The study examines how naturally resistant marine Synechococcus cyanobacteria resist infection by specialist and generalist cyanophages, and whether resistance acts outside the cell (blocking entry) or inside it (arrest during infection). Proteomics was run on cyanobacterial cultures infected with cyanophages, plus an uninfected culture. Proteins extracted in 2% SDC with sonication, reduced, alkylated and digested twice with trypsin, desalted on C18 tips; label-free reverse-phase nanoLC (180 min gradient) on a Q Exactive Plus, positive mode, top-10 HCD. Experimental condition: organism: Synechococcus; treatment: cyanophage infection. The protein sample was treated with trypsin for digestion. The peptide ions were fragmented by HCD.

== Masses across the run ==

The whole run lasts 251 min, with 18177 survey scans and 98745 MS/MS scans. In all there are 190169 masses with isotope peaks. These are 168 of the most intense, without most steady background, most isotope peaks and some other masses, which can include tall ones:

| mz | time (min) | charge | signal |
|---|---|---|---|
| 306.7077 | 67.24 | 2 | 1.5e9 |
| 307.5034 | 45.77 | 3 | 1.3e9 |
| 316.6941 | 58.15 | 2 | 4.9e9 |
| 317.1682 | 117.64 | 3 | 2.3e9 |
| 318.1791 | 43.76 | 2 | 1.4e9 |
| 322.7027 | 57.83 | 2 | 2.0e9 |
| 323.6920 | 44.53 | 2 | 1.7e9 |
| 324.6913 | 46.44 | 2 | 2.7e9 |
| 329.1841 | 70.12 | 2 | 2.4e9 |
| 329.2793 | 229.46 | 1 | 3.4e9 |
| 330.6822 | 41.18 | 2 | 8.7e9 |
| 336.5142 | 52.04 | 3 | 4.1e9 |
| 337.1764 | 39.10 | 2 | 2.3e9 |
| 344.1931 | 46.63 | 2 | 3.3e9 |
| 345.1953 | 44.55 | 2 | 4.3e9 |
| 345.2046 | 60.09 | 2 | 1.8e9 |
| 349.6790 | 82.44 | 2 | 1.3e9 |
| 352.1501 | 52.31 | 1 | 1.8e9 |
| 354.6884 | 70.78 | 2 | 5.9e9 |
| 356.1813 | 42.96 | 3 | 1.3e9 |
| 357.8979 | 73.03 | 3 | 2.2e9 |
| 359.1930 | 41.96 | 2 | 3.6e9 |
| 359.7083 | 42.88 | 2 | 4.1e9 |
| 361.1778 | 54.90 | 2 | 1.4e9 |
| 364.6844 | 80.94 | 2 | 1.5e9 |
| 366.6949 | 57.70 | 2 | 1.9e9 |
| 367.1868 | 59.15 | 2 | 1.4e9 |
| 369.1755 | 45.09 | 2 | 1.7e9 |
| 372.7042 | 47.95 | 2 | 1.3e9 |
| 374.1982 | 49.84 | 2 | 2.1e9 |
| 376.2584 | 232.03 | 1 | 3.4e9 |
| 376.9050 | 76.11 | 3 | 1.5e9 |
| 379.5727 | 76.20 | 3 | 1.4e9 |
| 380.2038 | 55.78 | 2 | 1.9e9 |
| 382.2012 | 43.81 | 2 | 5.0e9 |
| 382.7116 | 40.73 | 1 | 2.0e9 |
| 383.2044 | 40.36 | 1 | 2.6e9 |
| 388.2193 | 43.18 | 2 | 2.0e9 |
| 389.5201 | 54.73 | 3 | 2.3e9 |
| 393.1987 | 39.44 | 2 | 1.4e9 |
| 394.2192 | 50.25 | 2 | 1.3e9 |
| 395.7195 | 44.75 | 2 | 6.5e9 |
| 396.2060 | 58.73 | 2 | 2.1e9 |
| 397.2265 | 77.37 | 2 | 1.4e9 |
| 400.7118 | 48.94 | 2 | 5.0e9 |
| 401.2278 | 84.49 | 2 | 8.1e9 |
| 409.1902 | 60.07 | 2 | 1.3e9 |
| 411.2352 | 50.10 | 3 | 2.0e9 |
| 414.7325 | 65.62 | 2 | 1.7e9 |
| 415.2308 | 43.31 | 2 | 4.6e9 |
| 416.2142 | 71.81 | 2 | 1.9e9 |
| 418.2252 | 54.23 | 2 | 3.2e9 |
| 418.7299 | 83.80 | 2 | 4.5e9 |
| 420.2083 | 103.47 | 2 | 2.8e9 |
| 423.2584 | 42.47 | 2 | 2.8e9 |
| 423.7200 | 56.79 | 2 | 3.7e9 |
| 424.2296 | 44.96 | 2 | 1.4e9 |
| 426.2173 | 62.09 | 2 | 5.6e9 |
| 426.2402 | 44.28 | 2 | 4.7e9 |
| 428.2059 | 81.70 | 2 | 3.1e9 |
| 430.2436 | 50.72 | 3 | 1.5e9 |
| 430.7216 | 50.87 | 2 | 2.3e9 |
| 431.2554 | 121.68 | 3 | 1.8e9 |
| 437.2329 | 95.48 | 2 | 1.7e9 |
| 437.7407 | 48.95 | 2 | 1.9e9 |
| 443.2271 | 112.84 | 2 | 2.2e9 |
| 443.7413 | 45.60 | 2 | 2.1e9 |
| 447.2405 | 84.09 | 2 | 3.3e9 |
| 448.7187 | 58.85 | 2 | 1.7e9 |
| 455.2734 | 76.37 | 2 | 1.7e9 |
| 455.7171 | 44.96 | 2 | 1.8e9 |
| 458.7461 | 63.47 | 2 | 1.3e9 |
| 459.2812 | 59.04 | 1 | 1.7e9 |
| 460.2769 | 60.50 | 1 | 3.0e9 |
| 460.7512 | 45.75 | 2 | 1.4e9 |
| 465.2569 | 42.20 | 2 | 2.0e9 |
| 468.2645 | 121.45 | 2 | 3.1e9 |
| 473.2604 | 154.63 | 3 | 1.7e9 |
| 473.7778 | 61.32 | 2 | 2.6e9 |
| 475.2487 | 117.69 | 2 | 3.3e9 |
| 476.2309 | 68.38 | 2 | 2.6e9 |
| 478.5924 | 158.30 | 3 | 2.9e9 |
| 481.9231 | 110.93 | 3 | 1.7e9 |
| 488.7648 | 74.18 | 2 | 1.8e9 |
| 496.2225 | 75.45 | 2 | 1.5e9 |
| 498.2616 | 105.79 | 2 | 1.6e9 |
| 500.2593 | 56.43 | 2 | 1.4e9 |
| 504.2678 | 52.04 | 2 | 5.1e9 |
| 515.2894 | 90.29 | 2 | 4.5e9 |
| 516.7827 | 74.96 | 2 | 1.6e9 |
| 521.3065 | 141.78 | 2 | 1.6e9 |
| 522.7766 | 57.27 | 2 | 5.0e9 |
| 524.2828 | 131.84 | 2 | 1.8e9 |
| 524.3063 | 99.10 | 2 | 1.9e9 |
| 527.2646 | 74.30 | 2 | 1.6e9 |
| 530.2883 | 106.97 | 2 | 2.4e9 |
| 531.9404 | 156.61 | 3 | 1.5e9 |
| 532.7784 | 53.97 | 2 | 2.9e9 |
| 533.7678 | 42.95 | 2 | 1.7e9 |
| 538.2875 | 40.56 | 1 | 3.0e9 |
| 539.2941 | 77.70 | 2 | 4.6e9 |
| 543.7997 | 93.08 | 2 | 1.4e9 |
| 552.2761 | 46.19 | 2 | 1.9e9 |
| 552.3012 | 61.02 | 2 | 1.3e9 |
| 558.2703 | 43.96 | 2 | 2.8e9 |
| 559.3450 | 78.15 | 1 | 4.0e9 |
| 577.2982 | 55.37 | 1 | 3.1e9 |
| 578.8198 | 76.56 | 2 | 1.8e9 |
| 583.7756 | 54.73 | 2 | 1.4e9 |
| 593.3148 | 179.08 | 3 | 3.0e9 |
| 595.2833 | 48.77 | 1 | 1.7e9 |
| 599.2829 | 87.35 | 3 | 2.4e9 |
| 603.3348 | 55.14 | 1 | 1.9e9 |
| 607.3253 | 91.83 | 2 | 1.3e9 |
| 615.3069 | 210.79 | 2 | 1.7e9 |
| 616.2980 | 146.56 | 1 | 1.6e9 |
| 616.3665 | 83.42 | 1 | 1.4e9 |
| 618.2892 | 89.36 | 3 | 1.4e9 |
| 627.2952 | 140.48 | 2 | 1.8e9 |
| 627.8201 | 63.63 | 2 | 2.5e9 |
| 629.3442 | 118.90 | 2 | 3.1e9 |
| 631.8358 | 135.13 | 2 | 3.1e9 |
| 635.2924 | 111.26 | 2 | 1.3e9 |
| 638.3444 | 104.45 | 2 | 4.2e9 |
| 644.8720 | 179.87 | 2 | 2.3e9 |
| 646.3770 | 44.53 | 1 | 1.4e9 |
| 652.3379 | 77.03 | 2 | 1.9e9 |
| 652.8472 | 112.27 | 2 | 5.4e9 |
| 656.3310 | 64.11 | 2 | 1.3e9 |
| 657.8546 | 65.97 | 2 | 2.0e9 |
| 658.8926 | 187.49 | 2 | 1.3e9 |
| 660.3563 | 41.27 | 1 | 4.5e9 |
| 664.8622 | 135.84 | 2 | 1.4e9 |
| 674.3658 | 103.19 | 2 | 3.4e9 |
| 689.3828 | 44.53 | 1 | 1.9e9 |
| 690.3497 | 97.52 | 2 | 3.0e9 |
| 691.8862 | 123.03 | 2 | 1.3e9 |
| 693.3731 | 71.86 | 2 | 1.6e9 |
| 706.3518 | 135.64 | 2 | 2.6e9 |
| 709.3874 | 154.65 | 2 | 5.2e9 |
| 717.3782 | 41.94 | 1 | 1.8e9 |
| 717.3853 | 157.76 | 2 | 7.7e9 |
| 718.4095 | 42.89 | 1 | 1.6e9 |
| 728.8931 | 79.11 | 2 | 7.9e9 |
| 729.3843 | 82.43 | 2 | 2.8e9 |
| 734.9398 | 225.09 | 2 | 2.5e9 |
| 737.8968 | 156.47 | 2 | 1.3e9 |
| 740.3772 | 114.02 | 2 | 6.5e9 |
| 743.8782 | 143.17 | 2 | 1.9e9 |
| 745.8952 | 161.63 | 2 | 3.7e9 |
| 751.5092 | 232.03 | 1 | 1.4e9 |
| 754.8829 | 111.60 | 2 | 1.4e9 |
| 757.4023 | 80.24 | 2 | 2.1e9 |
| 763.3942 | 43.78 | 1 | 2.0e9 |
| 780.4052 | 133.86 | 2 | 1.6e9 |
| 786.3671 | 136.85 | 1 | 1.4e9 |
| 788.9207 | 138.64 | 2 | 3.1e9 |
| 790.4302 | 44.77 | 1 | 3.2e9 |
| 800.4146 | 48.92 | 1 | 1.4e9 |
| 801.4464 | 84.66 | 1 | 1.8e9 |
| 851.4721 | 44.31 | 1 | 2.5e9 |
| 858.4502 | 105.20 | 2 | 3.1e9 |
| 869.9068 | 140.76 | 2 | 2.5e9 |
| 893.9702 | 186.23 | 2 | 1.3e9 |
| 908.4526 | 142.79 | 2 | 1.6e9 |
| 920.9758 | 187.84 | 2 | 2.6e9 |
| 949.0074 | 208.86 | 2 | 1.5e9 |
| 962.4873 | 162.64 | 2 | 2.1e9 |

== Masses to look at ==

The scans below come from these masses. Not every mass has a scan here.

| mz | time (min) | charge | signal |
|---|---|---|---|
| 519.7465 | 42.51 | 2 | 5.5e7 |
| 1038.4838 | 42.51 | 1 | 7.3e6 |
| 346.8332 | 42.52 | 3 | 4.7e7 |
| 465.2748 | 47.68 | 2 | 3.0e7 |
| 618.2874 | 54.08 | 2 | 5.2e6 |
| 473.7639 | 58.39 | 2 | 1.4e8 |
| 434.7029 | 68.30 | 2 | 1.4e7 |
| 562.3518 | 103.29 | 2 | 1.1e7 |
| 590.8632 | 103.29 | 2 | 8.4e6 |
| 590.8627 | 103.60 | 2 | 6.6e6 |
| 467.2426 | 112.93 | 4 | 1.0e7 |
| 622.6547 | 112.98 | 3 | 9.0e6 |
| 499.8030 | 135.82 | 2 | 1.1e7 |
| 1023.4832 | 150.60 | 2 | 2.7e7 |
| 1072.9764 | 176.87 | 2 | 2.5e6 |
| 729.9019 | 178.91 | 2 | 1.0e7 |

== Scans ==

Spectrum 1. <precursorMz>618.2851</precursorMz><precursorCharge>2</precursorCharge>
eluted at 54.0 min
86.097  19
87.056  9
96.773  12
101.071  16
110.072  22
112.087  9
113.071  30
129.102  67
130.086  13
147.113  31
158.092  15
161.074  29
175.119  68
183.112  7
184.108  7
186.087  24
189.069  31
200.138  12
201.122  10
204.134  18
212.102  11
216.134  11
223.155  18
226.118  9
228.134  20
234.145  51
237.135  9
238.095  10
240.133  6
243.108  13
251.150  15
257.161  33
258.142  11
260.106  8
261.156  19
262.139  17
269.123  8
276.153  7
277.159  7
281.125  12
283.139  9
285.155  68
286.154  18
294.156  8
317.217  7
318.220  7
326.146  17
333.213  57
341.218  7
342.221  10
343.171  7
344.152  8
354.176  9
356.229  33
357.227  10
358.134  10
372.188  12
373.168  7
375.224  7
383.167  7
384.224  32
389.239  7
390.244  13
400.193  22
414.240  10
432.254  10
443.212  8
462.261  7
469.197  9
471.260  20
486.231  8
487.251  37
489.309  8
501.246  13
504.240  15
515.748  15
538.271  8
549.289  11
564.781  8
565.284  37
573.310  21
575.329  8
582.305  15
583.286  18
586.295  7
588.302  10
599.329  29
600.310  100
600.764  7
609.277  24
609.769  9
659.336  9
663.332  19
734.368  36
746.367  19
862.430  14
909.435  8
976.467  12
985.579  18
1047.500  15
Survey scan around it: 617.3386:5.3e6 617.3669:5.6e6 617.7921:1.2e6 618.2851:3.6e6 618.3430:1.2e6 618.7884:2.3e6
Plausible peptides:
#1 GMANQANSSIDK: confident, 99%
Marked peaks: 129.102: y1-H2O+ | 734.368: y7+ | 147.113: y1+ | 189.069: b2+ | 161.074: a2+ | 609.277: prec-H2O++ | 86.097: imm(L/I) | 663.332: y6+ | 262.139: y2+ | 101.071: imm(Q) | 515.748: y10-NH3++ | 1047.500: y10+ | 862.430: y8+ | 130.086: y1-NH3+ | 976.467: y9+ | 549.289: y5+ | 609.769: prec-NH3++ | 87.056: imm(N) | 260.106: b3+ | 462.261: y4+ | 375.224: y3+

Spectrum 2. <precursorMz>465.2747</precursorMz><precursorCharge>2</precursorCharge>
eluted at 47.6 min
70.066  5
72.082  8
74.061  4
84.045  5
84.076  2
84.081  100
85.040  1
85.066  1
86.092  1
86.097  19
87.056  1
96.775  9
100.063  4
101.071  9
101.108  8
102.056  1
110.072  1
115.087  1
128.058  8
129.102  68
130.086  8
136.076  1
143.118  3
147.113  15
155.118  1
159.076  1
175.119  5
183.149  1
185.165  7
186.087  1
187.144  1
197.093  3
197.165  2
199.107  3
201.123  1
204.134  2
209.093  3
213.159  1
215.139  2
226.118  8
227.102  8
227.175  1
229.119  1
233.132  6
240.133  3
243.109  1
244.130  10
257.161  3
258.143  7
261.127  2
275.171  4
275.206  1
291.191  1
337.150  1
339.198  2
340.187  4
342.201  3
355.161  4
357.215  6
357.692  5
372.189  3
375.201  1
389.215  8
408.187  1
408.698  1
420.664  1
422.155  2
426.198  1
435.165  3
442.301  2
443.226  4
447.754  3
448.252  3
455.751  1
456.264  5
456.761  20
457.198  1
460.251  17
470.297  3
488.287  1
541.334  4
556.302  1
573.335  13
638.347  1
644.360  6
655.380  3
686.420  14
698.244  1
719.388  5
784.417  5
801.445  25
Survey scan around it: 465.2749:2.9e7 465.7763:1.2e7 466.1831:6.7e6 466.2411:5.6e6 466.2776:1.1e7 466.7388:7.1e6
Plausible peptides:
#1 KDLLANQK: confident, 99%
Marked peaks: 84.081: imm(K-NH3) | 129.102: y1-H2O+ | 801.445: y7+ | 456.761: prec-NH3++ | 86.097: imm(L/I) | 460.251: y4+ | 147.113: y1+ | 686.420: y6+ | 573.335: y5+ | 244.130: b2+ | 101.071: imm(Q) | 101.108: a1+ | 226.118: b2-H2O+ | 227.102: b2-NH3+ | 130.086: y1-NH3+ | 389.215: y3+ | 258.143: y2-NH3+ | 357.215: b3+ | 84.045: imm(Q-NH3) | 784.417: y7-NH3+ | 456.264: prec-H2O++ | 541.334: b5+ | 275.171: y2+ | 443.226: y4-NH3+ | 340.187: b3-NH3+ | 470.297: b4+ | 257.161: y2-H2O+ | 372.189: y3-NH3+ | 655.380: b6+ | 342.201: internal DLL | 442.301: a4+ | 638.347: b6-NH3+ | 201.123: internal DL-CO | 229.119: internal DL | 186.087: internal AN | 243.109: internal NQ | 227.175: internal LL | 87.056: imm(N)

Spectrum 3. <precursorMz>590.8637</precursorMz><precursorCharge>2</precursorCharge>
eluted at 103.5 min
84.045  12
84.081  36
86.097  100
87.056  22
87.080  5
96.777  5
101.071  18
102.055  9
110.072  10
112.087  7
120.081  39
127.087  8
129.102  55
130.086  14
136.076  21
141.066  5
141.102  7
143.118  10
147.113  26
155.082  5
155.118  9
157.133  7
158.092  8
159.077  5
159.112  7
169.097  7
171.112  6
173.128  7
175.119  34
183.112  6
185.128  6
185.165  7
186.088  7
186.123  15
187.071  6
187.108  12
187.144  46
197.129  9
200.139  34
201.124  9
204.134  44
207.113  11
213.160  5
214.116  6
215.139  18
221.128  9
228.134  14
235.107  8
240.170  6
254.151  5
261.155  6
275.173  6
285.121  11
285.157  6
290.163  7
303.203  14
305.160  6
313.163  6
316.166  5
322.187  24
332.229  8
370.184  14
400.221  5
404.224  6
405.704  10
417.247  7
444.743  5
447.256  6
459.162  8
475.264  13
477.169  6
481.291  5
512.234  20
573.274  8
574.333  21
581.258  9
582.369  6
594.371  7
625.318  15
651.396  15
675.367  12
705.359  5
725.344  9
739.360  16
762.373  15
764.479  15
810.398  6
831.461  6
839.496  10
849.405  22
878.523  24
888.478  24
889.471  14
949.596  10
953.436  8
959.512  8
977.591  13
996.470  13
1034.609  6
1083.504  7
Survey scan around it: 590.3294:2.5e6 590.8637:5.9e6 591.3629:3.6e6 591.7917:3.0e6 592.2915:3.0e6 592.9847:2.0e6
Plausible peptides:
#1 [Carbamidomethyl]-RPAVLGINVGK: tentative, 55%
#2 another sequence or form: tentative, 45%
Marked peaks: 86.097: imm(L/I) | 129.102: y1-H2O+ | 204.134: y2+ | 84.081: imm(K-NH3) | 147.113: y1+ | 878.523: b8+ | 87.056: imm(N) | 764.479: b7+ | 186.123: y2-H2O+ | 651.396: b6+ | 130.086: y1-NH3+ | 303.203: y3+ | 977.591: b9+ | 187.108: y2-NH3+ | 949.596: a9+ | 112.087: imm(R-NH3) | 594.371: b5+ | 417.247: y4+ | 285.157: internal GIN | 1034.609: b10+ | 481.291: b4+ | 400.221: y4-NH3+

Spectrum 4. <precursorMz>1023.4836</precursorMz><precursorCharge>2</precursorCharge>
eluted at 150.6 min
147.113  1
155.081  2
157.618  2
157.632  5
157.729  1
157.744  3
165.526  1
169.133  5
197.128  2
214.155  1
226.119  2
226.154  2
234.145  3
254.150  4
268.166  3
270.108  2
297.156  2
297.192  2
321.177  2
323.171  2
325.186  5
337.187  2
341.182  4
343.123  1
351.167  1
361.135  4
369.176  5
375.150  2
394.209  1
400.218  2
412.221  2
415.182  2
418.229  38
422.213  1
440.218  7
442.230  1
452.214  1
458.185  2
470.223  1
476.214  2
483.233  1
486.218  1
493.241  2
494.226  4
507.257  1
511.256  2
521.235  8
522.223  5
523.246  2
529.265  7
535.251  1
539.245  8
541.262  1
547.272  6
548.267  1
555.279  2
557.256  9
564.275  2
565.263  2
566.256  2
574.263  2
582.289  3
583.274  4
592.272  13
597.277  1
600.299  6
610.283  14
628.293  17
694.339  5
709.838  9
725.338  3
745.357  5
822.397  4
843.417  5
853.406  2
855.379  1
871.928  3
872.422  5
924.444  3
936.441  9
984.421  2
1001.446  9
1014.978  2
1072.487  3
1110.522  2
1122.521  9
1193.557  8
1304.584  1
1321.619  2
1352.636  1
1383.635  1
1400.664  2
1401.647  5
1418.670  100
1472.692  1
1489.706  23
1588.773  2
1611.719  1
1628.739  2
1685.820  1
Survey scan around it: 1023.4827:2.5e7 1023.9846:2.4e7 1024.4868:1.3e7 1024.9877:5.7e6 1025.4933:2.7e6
Plausible peptides:
#1 STDGPVAPQAWNQFEPSSK: confident, 99%
Marked peaks: 1418.670: y12+ | 418.229: y4+ | 1489.706: y13+ | 628.293: b7+ | 610.283: b7-H2O+ | 936.441: y8+ | 557.256: b6+ | 1122.521: y9+ | 709.838: y12++ | 1193.557: y10+ | 539.245: b6-H2O+ | 529.265: y5-H2O+ | 600.299: a7+ | 547.272: y5+ | 1401.647: y12-NH3+ | 694.339: y6+ | 169.133: internal PV-CO | 843.417: y15++ | 325.186: internal GPVA | 369.176: internal DGPV | 745.357: y13++ | 254.150: internal GPV | 822.397: y7+ | 361.135: b4+ | 268.166: internal PVA | 924.444: b10+ | 871.928: y16++ | 725.338: internal PQAWNQ | 234.145: y2+ | 1628.739: b15+ | 197.128: internal PV | 400.218: y4-H2O+ | 1321.619: y11+ | 1400.664: y12-H2O+ | 155.081: internal GP | 321.177: y3+ | 226.119: internal PQ | 270.108: internal DGP | 1110.522: b11+ | 1588.773: y14+ | 297.156: internal APQ | 853.406: b9+ | 458.185: b5+ | 343.123: b4-H2O+ | 1685.820: y15+ | 1304.584: y11-NH3+ | 1472.692: y13-NH3+ | 483.233: internal PQAW | 597.277: y10++ | 1611.719: b15-NH3+ | 147.113: y1+

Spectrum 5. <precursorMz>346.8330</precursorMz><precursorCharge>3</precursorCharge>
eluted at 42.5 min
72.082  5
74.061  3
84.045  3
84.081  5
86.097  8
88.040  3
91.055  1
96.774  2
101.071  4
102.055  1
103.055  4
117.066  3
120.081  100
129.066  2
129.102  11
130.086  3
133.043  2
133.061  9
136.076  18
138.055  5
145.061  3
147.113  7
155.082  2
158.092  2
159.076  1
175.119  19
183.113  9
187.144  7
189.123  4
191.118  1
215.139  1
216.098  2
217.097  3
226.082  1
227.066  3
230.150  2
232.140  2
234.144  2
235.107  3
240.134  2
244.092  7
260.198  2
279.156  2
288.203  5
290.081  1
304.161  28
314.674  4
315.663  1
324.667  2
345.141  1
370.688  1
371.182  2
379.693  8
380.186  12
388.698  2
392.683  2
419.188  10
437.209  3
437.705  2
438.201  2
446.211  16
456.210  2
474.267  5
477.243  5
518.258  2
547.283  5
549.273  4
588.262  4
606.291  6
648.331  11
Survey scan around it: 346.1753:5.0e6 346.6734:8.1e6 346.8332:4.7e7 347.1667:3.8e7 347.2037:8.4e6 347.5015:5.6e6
Plausible peptides:
#1 FDQTKDER: confident, 99%
Marked peaks: 120.081: imm(F) | 304.161: y2+ | 175.119: y1+ | 446.211: y7++ | 380.186: y6-NH3++ | 648.331: y5+ | 419.188: y3+ | 379.693: y6-H2O++ | 244.092: internal DQ | 84.081: imm(K-NH3) | 547.283: y4+ | 101.071: imm(Q) | 437.209: y7-H2O++ | 84.045: imm(E-H2O) | 88.040: imm(D) | 235.107: a2+ | 74.061: imm(T) | 158.092: y1-NH3+ | 230.150: internal TK | 216.098: internal DQ-CO | 324.667: y5++ | 388.698: y6++ | 345.141: internal DQT | 315.663: y5-H2O++ | 102.055: imm(E)

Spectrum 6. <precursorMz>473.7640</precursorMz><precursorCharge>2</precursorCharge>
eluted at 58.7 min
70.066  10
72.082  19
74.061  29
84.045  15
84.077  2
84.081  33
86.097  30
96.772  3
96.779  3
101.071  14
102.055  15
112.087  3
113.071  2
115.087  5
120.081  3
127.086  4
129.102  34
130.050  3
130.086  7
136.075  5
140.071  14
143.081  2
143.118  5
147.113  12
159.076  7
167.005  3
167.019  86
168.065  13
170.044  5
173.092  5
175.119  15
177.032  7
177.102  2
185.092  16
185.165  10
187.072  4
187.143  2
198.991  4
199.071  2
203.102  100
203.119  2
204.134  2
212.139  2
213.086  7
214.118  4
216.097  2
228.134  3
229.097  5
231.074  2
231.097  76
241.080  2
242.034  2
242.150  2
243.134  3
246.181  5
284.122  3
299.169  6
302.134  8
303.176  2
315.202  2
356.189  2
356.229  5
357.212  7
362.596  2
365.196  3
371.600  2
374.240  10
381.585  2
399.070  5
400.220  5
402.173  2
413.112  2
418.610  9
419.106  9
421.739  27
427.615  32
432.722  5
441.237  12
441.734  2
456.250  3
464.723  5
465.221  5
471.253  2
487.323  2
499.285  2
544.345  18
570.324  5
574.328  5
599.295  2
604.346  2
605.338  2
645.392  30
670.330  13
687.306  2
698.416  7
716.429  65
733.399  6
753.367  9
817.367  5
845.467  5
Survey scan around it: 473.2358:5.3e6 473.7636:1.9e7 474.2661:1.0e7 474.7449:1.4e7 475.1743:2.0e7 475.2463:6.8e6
Plausible peptides:
#1 TEATGIQVK: confident, 99%
Marked peaks: 203.102: a2+ | 231.097: b2+ | 716.429: y7+ | 129.102: y1-H2O+ | 84.081: imm(K-NH3) | 645.392: y6+ | 86.097: imm(L/I) | 74.061: a1+ | 72.082: imm(V) | 544.345: y5+ | 102.055: imm(E) | 84.045: imm(E-H2O) | 101.071: imm(Q) | 147.113: y1+ | 374.240: y3+ | 302.134: b3+ | 357.212: y3-NH3+ | 159.076: internal TG | 213.086: b2-H2O+ | 698.416: y7-H2O+ | 130.086: y1-NH3+ | 299.169: internal GIQ | 400.220: internal TGIQ | 173.092: internal AT | 356.229: y3-H2O+ | 845.467: y8+ | 246.181: y2+ | 228.134: internal QV | 284.122: b3-H2O+ | 242.150: internal IQ | 487.323: y4+

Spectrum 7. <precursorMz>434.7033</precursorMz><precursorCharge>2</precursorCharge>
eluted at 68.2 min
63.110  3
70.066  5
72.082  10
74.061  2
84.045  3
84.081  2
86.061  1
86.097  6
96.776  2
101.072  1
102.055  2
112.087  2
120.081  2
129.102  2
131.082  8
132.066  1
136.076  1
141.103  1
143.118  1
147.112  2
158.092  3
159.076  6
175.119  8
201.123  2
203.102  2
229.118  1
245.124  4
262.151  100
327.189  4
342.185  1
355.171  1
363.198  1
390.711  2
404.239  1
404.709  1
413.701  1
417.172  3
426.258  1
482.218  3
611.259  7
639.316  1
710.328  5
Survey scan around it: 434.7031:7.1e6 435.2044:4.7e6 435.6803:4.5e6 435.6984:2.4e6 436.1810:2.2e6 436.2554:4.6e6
Plausible peptides:
#1 SAVEC[Carbamidomethyl]FR: confident, 98%
Marked peaks: 72.082: imm(V) | 131.082: a2+ | 175.119: y1+ | 611.259: y4+ | 159.076: b2+ | 710.328: y5+ | 84.045: imm(E-H2O) | 482.218: y3+ | 158.092: y1-NH3+ | 120.081: imm(F) | 112.087: imm(R-NH3) | 102.055: imm(E)

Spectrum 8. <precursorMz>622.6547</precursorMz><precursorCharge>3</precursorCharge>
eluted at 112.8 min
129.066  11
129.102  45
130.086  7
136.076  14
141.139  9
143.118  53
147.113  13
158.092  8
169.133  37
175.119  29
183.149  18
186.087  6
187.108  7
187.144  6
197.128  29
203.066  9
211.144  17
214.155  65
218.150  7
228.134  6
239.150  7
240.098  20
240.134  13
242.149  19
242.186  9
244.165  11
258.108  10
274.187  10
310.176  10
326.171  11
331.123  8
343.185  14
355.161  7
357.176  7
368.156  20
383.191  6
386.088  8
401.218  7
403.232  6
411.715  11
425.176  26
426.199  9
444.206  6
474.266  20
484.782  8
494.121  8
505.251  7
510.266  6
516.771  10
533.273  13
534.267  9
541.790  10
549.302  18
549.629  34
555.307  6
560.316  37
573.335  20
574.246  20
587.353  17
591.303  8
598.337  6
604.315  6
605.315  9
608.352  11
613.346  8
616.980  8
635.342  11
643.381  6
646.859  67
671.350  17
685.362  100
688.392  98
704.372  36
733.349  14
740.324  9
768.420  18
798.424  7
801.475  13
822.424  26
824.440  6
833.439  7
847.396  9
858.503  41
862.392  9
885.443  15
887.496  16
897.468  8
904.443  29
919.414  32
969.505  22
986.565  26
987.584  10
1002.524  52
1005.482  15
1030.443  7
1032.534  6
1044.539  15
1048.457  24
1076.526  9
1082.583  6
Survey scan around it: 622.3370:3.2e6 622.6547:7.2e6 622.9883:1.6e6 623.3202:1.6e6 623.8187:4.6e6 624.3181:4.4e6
Plausible peptides:
#1 SDQKDPLLFHPNEVAR: confident, 99%
Marked peaks: 685.362: y6+ | 646.859: y11++ | 704.372: y12++ | 175.119: y1+ | 822.424: y7+ | 574.246: b5+ | 474.266: y4+ | 768.420: y13++ | 1044.539: b9+ | 343.185: y6++ | 533.273: y9-NH3++ | 411.715: y7++ | 326.171: internal DPL | 608.352: internal PLLFH | 541.790: y9++ | 203.066: b2+ | 897.468: b8+ | 616.980: prec-NH3+++ | 158.092: y1-NH3+ | 331.123: b3+ | 591.303: b10++ | 598.337: y10++ | 1082.583: y9+
Further peaks fit a co-eluting peptide: EQQGITLAEVR/2 at m/z 622.34, with 258.108: b2+ | 274.187: y2+ | 403.232: y3+ | 587.353: y5+ | 858.503: y8+ | 986.565: y9+

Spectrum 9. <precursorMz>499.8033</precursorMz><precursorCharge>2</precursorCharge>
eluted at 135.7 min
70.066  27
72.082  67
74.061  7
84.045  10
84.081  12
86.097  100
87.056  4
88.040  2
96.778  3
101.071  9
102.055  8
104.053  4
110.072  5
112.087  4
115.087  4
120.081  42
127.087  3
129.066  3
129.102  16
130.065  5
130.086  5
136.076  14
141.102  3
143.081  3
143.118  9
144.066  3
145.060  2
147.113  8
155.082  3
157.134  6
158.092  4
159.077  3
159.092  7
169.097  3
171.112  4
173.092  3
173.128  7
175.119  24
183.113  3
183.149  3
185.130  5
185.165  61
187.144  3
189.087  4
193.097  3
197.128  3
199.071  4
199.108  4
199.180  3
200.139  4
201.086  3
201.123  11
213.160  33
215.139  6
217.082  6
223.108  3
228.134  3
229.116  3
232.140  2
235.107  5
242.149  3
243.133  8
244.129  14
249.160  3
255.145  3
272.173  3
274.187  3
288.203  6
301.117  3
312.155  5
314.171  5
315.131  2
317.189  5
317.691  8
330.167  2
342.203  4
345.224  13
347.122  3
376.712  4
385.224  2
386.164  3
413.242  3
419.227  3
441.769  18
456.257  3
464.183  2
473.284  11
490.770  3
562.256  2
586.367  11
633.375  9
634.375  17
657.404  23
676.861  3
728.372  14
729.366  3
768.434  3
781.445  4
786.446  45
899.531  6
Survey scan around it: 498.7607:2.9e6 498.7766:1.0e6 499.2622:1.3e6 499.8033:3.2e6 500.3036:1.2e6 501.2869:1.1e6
Plausible peptides:
#1 VLEALQGLR: confident, 99%
Marked peaks: 86.097: imm(L/I) | 72.082: imm(V) | 185.165: a2+ | 786.446: y7+ | 213.160: b2+ | 175.119: y1+ | 657.404: y6+ | 345.224: y3+ | 586.367: y5+ | 473.284: y4+ | 84.045: imm(E-H2O) | 101.071: imm(Q) | 143.118: internal GL-CO | 243.133: internal LE | 102.055: imm(E) | 215.139: internal LE-CO | 288.203: y2+ | 157.134: internal AL-CO | 899.531: y8+ | 185.130: internal AL | 314.171: internal LEA | 158.092: y1-NH3+ | 112.087: imm(R-NH3) | 342.203: b3+ | 171.112: internal GL | 413.242: b4+ | 201.086: internal EA | 173.092: internal EA-CO | 456.257: y4-NH3+ | 242.149: internal LQ | 768.434: y7-H2O+

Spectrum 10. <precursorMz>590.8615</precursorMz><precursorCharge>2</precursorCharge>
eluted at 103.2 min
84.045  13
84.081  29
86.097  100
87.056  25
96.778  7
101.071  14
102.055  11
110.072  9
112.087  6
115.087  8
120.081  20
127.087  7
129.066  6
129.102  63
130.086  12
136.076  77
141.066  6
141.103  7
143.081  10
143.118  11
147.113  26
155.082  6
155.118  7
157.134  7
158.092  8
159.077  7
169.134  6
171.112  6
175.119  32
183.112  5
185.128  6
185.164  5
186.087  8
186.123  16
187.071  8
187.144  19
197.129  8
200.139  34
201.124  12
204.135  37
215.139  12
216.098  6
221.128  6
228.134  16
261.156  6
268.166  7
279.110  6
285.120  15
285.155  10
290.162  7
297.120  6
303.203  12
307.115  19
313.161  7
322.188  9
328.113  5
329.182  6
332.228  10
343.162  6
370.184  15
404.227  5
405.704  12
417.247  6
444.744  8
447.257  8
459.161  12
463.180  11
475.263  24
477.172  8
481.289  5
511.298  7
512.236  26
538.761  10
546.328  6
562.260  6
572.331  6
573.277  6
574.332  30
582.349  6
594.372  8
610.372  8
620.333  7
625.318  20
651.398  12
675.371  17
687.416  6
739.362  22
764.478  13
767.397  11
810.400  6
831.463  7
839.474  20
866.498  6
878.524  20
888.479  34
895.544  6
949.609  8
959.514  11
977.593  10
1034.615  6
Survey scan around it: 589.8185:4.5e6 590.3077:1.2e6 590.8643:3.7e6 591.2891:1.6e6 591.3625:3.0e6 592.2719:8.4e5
Plausible peptides:
#1 [Carbamidomethyl]-RPAVLGINVGK: tentative, 45%
#2 another sequence or form: tentative, 55%
Marked peaks: 86.097: imm(L/I) | 129.102: y1-H2O+ | 204.135: y2+ | 84.081: imm(K-NH3) | 147.113: y1+ | 87.056: imm(N) | 878.524: b8+ | 186.123: y2-H2O+ | 764.478: b7+ | 303.203: y3+ | 651.398: b6+ | 130.086: y1-NH3+ | 285.155: internal GIN | 977.593: b9+ | 594.372: b5+ | 268.166: internal PAV | 1034.615: b10+ | 417.247: y4+ | 112.087: imm(R-NH3) | 582.349: prec-NH3++ | 481.289: b4+

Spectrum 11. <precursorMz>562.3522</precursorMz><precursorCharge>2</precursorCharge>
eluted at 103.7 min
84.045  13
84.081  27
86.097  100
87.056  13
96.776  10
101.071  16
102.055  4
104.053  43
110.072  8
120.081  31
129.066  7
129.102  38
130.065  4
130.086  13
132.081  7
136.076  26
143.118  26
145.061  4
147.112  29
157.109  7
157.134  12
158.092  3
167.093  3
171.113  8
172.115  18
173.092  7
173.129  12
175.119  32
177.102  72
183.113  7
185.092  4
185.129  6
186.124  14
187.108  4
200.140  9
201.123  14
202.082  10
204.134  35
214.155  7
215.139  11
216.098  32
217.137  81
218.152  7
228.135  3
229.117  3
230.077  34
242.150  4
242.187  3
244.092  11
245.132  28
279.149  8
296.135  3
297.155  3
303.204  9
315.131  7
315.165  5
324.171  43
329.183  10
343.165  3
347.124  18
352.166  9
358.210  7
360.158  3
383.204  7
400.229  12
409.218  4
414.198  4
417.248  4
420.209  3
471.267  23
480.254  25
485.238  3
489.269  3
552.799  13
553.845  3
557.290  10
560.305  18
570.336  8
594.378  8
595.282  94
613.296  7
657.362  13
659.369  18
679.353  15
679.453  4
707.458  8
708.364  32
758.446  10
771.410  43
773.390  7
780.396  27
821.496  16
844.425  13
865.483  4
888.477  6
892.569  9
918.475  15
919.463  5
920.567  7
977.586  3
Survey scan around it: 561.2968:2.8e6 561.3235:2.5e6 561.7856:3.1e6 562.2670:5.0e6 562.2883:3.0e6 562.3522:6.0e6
Plausible peptides:
#1 RPAVLGINVGK: confident, 98%
Marked peaks: 86.097: imm(L/I) | 129.102: y1-H2O+ | 204.134: y2+ | 147.112: y1+ | 84.081: imm(K-NH3) | 821.496: b8+ | 186.124: y2-H2O+ | 130.086: y1-NH3+ | 87.056: imm(N) | 892.569: a9+ | 303.204: y3+ | 570.336: y6-NH3+ | 707.458: b7+ | 594.378: b6+ | 920.567: b9+ | 187.108: y2-NH3+ | 417.248: y4+ | 553.845: prec-NH3++ | 977.586: b10+

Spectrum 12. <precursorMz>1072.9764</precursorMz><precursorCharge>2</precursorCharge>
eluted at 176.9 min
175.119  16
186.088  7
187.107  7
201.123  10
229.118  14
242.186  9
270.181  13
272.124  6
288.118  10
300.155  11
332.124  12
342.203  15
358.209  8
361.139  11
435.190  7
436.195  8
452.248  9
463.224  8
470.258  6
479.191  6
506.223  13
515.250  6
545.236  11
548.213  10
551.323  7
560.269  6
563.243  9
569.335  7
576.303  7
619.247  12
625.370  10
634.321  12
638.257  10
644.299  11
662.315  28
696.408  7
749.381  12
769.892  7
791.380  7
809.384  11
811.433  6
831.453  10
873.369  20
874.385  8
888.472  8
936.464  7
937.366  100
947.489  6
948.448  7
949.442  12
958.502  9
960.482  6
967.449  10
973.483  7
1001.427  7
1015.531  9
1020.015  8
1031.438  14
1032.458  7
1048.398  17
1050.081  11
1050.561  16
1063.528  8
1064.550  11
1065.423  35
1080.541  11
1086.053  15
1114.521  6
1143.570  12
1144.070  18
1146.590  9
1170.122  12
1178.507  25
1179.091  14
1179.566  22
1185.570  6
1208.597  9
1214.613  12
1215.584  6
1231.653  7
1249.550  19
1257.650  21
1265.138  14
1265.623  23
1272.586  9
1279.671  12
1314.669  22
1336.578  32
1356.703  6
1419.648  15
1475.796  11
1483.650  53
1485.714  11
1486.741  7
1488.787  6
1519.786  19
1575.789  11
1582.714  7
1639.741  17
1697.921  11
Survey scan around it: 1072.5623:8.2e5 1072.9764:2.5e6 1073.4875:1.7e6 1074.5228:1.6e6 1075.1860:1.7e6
Plausible peptides:
#1 TGEFAGVFSAIQPSDSDM[Oxidation]GGR: confident, 99%
Marked peaks: 937.366: y9+ | 1483.650: y14+ | 1065.423: y10+ | 1336.578: y13+ | 662.315: b7+ | 1178.507: y11+ | 873.369: y9-CH4SO+ | 1249.550: y12+ | 1639.741: y16+ | 1048.398: y10-NH3+ | 175.119: y1+ | 1419.648: y14-CH4SO+ | 506.223: b5+ | 949.442: b10-H2O+ | 634.321: a7+ | 809.384: b8+ | 545.236: b6-H2O+ | 644.299: b7-H2O+ | 1080.541: b11+ | 967.449: b10+ | 638.257: y6+ | 288.118: b3+ | 563.243: b6+ | 1272.586: y13-CH4SO+ | 1208.597: b12+ | 436.195: y4+ | 1582.714: y15+ | 1001.427: y10-CH4SO+ | 791.380: b8-H2O+ | 435.190: b4+

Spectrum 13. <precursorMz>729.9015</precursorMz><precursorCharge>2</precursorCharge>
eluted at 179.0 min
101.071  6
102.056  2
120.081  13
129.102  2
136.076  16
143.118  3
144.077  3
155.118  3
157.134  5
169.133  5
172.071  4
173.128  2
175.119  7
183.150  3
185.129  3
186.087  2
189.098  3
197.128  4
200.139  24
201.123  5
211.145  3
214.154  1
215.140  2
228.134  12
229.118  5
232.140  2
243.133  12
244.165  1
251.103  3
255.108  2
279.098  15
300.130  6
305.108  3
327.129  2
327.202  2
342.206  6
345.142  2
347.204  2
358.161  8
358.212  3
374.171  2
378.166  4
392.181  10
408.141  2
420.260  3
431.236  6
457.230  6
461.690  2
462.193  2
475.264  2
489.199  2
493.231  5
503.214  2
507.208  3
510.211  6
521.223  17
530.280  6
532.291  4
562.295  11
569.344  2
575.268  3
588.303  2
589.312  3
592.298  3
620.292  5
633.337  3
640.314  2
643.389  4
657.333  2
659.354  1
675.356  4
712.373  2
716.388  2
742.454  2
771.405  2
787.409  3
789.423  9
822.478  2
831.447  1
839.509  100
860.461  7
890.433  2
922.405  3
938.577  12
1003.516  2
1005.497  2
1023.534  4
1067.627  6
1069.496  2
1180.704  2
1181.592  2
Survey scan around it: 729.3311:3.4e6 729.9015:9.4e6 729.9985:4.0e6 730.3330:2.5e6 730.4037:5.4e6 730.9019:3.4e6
Plausible peptides:
#1 YDLEVPVLVAQGR: confident, 99%
Marked peaks: 839.509: y8+ | 521.223: b4+ | 136.076: imm(Y) | 279.098: b2+ | 243.133: internal LE | 938.577: y9+ | 392.181: b3+ | 358.161: internal DLE | 175.119: y1+ | 431.236: y4+ | 1067.627: y10+ | 457.230: internal DLEV | 101.071: imm(Q) | 201.123: internal DL-CO | 229.118: internal DL | 493.231: a4+ | 620.292: b5+ | 169.133: internal VP-CO | 197.128: internal VP | 643.389: y6+ | 420.260: y8++ | 251.103: a2+ | 592.298: a5+ | 503.214: b4-H2O+ | 1180.704: y11+ | 102.056: imm(E) | 374.171: b3-H2O+ | 215.140: internal LE-CO | 822.478: y8-NH3+ | 742.454: y7+ | 232.140: y2+ | 186.087: internal QG

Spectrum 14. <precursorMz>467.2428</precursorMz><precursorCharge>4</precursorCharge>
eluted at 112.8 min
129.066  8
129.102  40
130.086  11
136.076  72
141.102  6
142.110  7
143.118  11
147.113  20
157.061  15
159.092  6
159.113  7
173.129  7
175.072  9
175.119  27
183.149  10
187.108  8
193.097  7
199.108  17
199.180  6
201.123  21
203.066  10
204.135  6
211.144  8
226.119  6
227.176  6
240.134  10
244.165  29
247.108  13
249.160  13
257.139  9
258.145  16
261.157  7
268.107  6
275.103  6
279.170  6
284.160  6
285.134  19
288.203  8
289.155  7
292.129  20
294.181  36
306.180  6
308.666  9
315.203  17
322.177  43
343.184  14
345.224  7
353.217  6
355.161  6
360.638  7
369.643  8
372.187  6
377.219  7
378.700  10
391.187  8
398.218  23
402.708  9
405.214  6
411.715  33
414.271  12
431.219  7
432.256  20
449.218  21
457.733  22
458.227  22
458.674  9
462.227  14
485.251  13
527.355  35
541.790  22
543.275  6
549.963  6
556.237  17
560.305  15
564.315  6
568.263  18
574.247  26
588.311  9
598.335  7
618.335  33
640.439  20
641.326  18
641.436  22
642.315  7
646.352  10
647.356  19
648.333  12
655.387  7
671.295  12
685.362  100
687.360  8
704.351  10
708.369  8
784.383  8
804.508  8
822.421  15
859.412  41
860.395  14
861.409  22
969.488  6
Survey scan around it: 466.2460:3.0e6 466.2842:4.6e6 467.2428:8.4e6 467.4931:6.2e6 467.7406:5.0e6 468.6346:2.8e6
Same neutral mass as scan 8, at another charge and at about the same time. The peaks in common include that scan's b5+, y1+, y6+, y6++, y7+, y7++, y9++ and y10++.
Plausible peptides:
#1 SDQKDPLLFHPNEVAR: confident, 99%
Marked peaks: 685.362: y6+ | 411.715: y7++ | 175.119: y1+ | 574.247: b5+ | 398.218: internal LFH | 541.790: y9++ | 556.237: b5-H2O+ | 822.421: y7+ | 343.184: y6++ | 485.251: y8++ | 671.295: b6+ | 203.066: b2+ | 175.072: a2+ | 588.311: y5+ | 402.708: y7-H2O++ | 784.383: b7+ | 345.224: y3+ | 598.335: y10++ | 969.488: y8+ | 372.187: internal DQK

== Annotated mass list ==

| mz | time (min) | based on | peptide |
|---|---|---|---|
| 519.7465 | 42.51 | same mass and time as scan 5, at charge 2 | FDQTKDER |
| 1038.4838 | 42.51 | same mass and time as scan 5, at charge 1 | FDQTKDER |
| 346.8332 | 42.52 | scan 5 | FDQTKDER |
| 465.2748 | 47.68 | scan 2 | KDLLANQK |
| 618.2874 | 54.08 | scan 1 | GMANQANSSIDK |
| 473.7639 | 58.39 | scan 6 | TEATGIQVK |
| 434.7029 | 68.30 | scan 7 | SAVEC[Carbamidomethyl]FR |
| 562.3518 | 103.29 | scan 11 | RPAVLGINVGK |
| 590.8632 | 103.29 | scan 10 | [Carbamidomethyl]-RPAVLGINVGK (only a guess) |
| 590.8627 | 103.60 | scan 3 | [Carbamidomethyl]-RPAVLGINVGK (uncertain) |
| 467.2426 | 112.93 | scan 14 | SDQKDPLLFHPNEVAR |
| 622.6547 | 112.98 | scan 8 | SDQKDPLLFHPNEVAR |
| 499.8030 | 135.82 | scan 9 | VLEALQGLR |
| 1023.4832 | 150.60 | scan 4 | STDGPVAPQAWNQFEPSSK |
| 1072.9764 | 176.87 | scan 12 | TGEFAGVFSAIQPSDSDM[Oxidation]GGR |
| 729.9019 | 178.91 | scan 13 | YDLEVPVLVAQGR |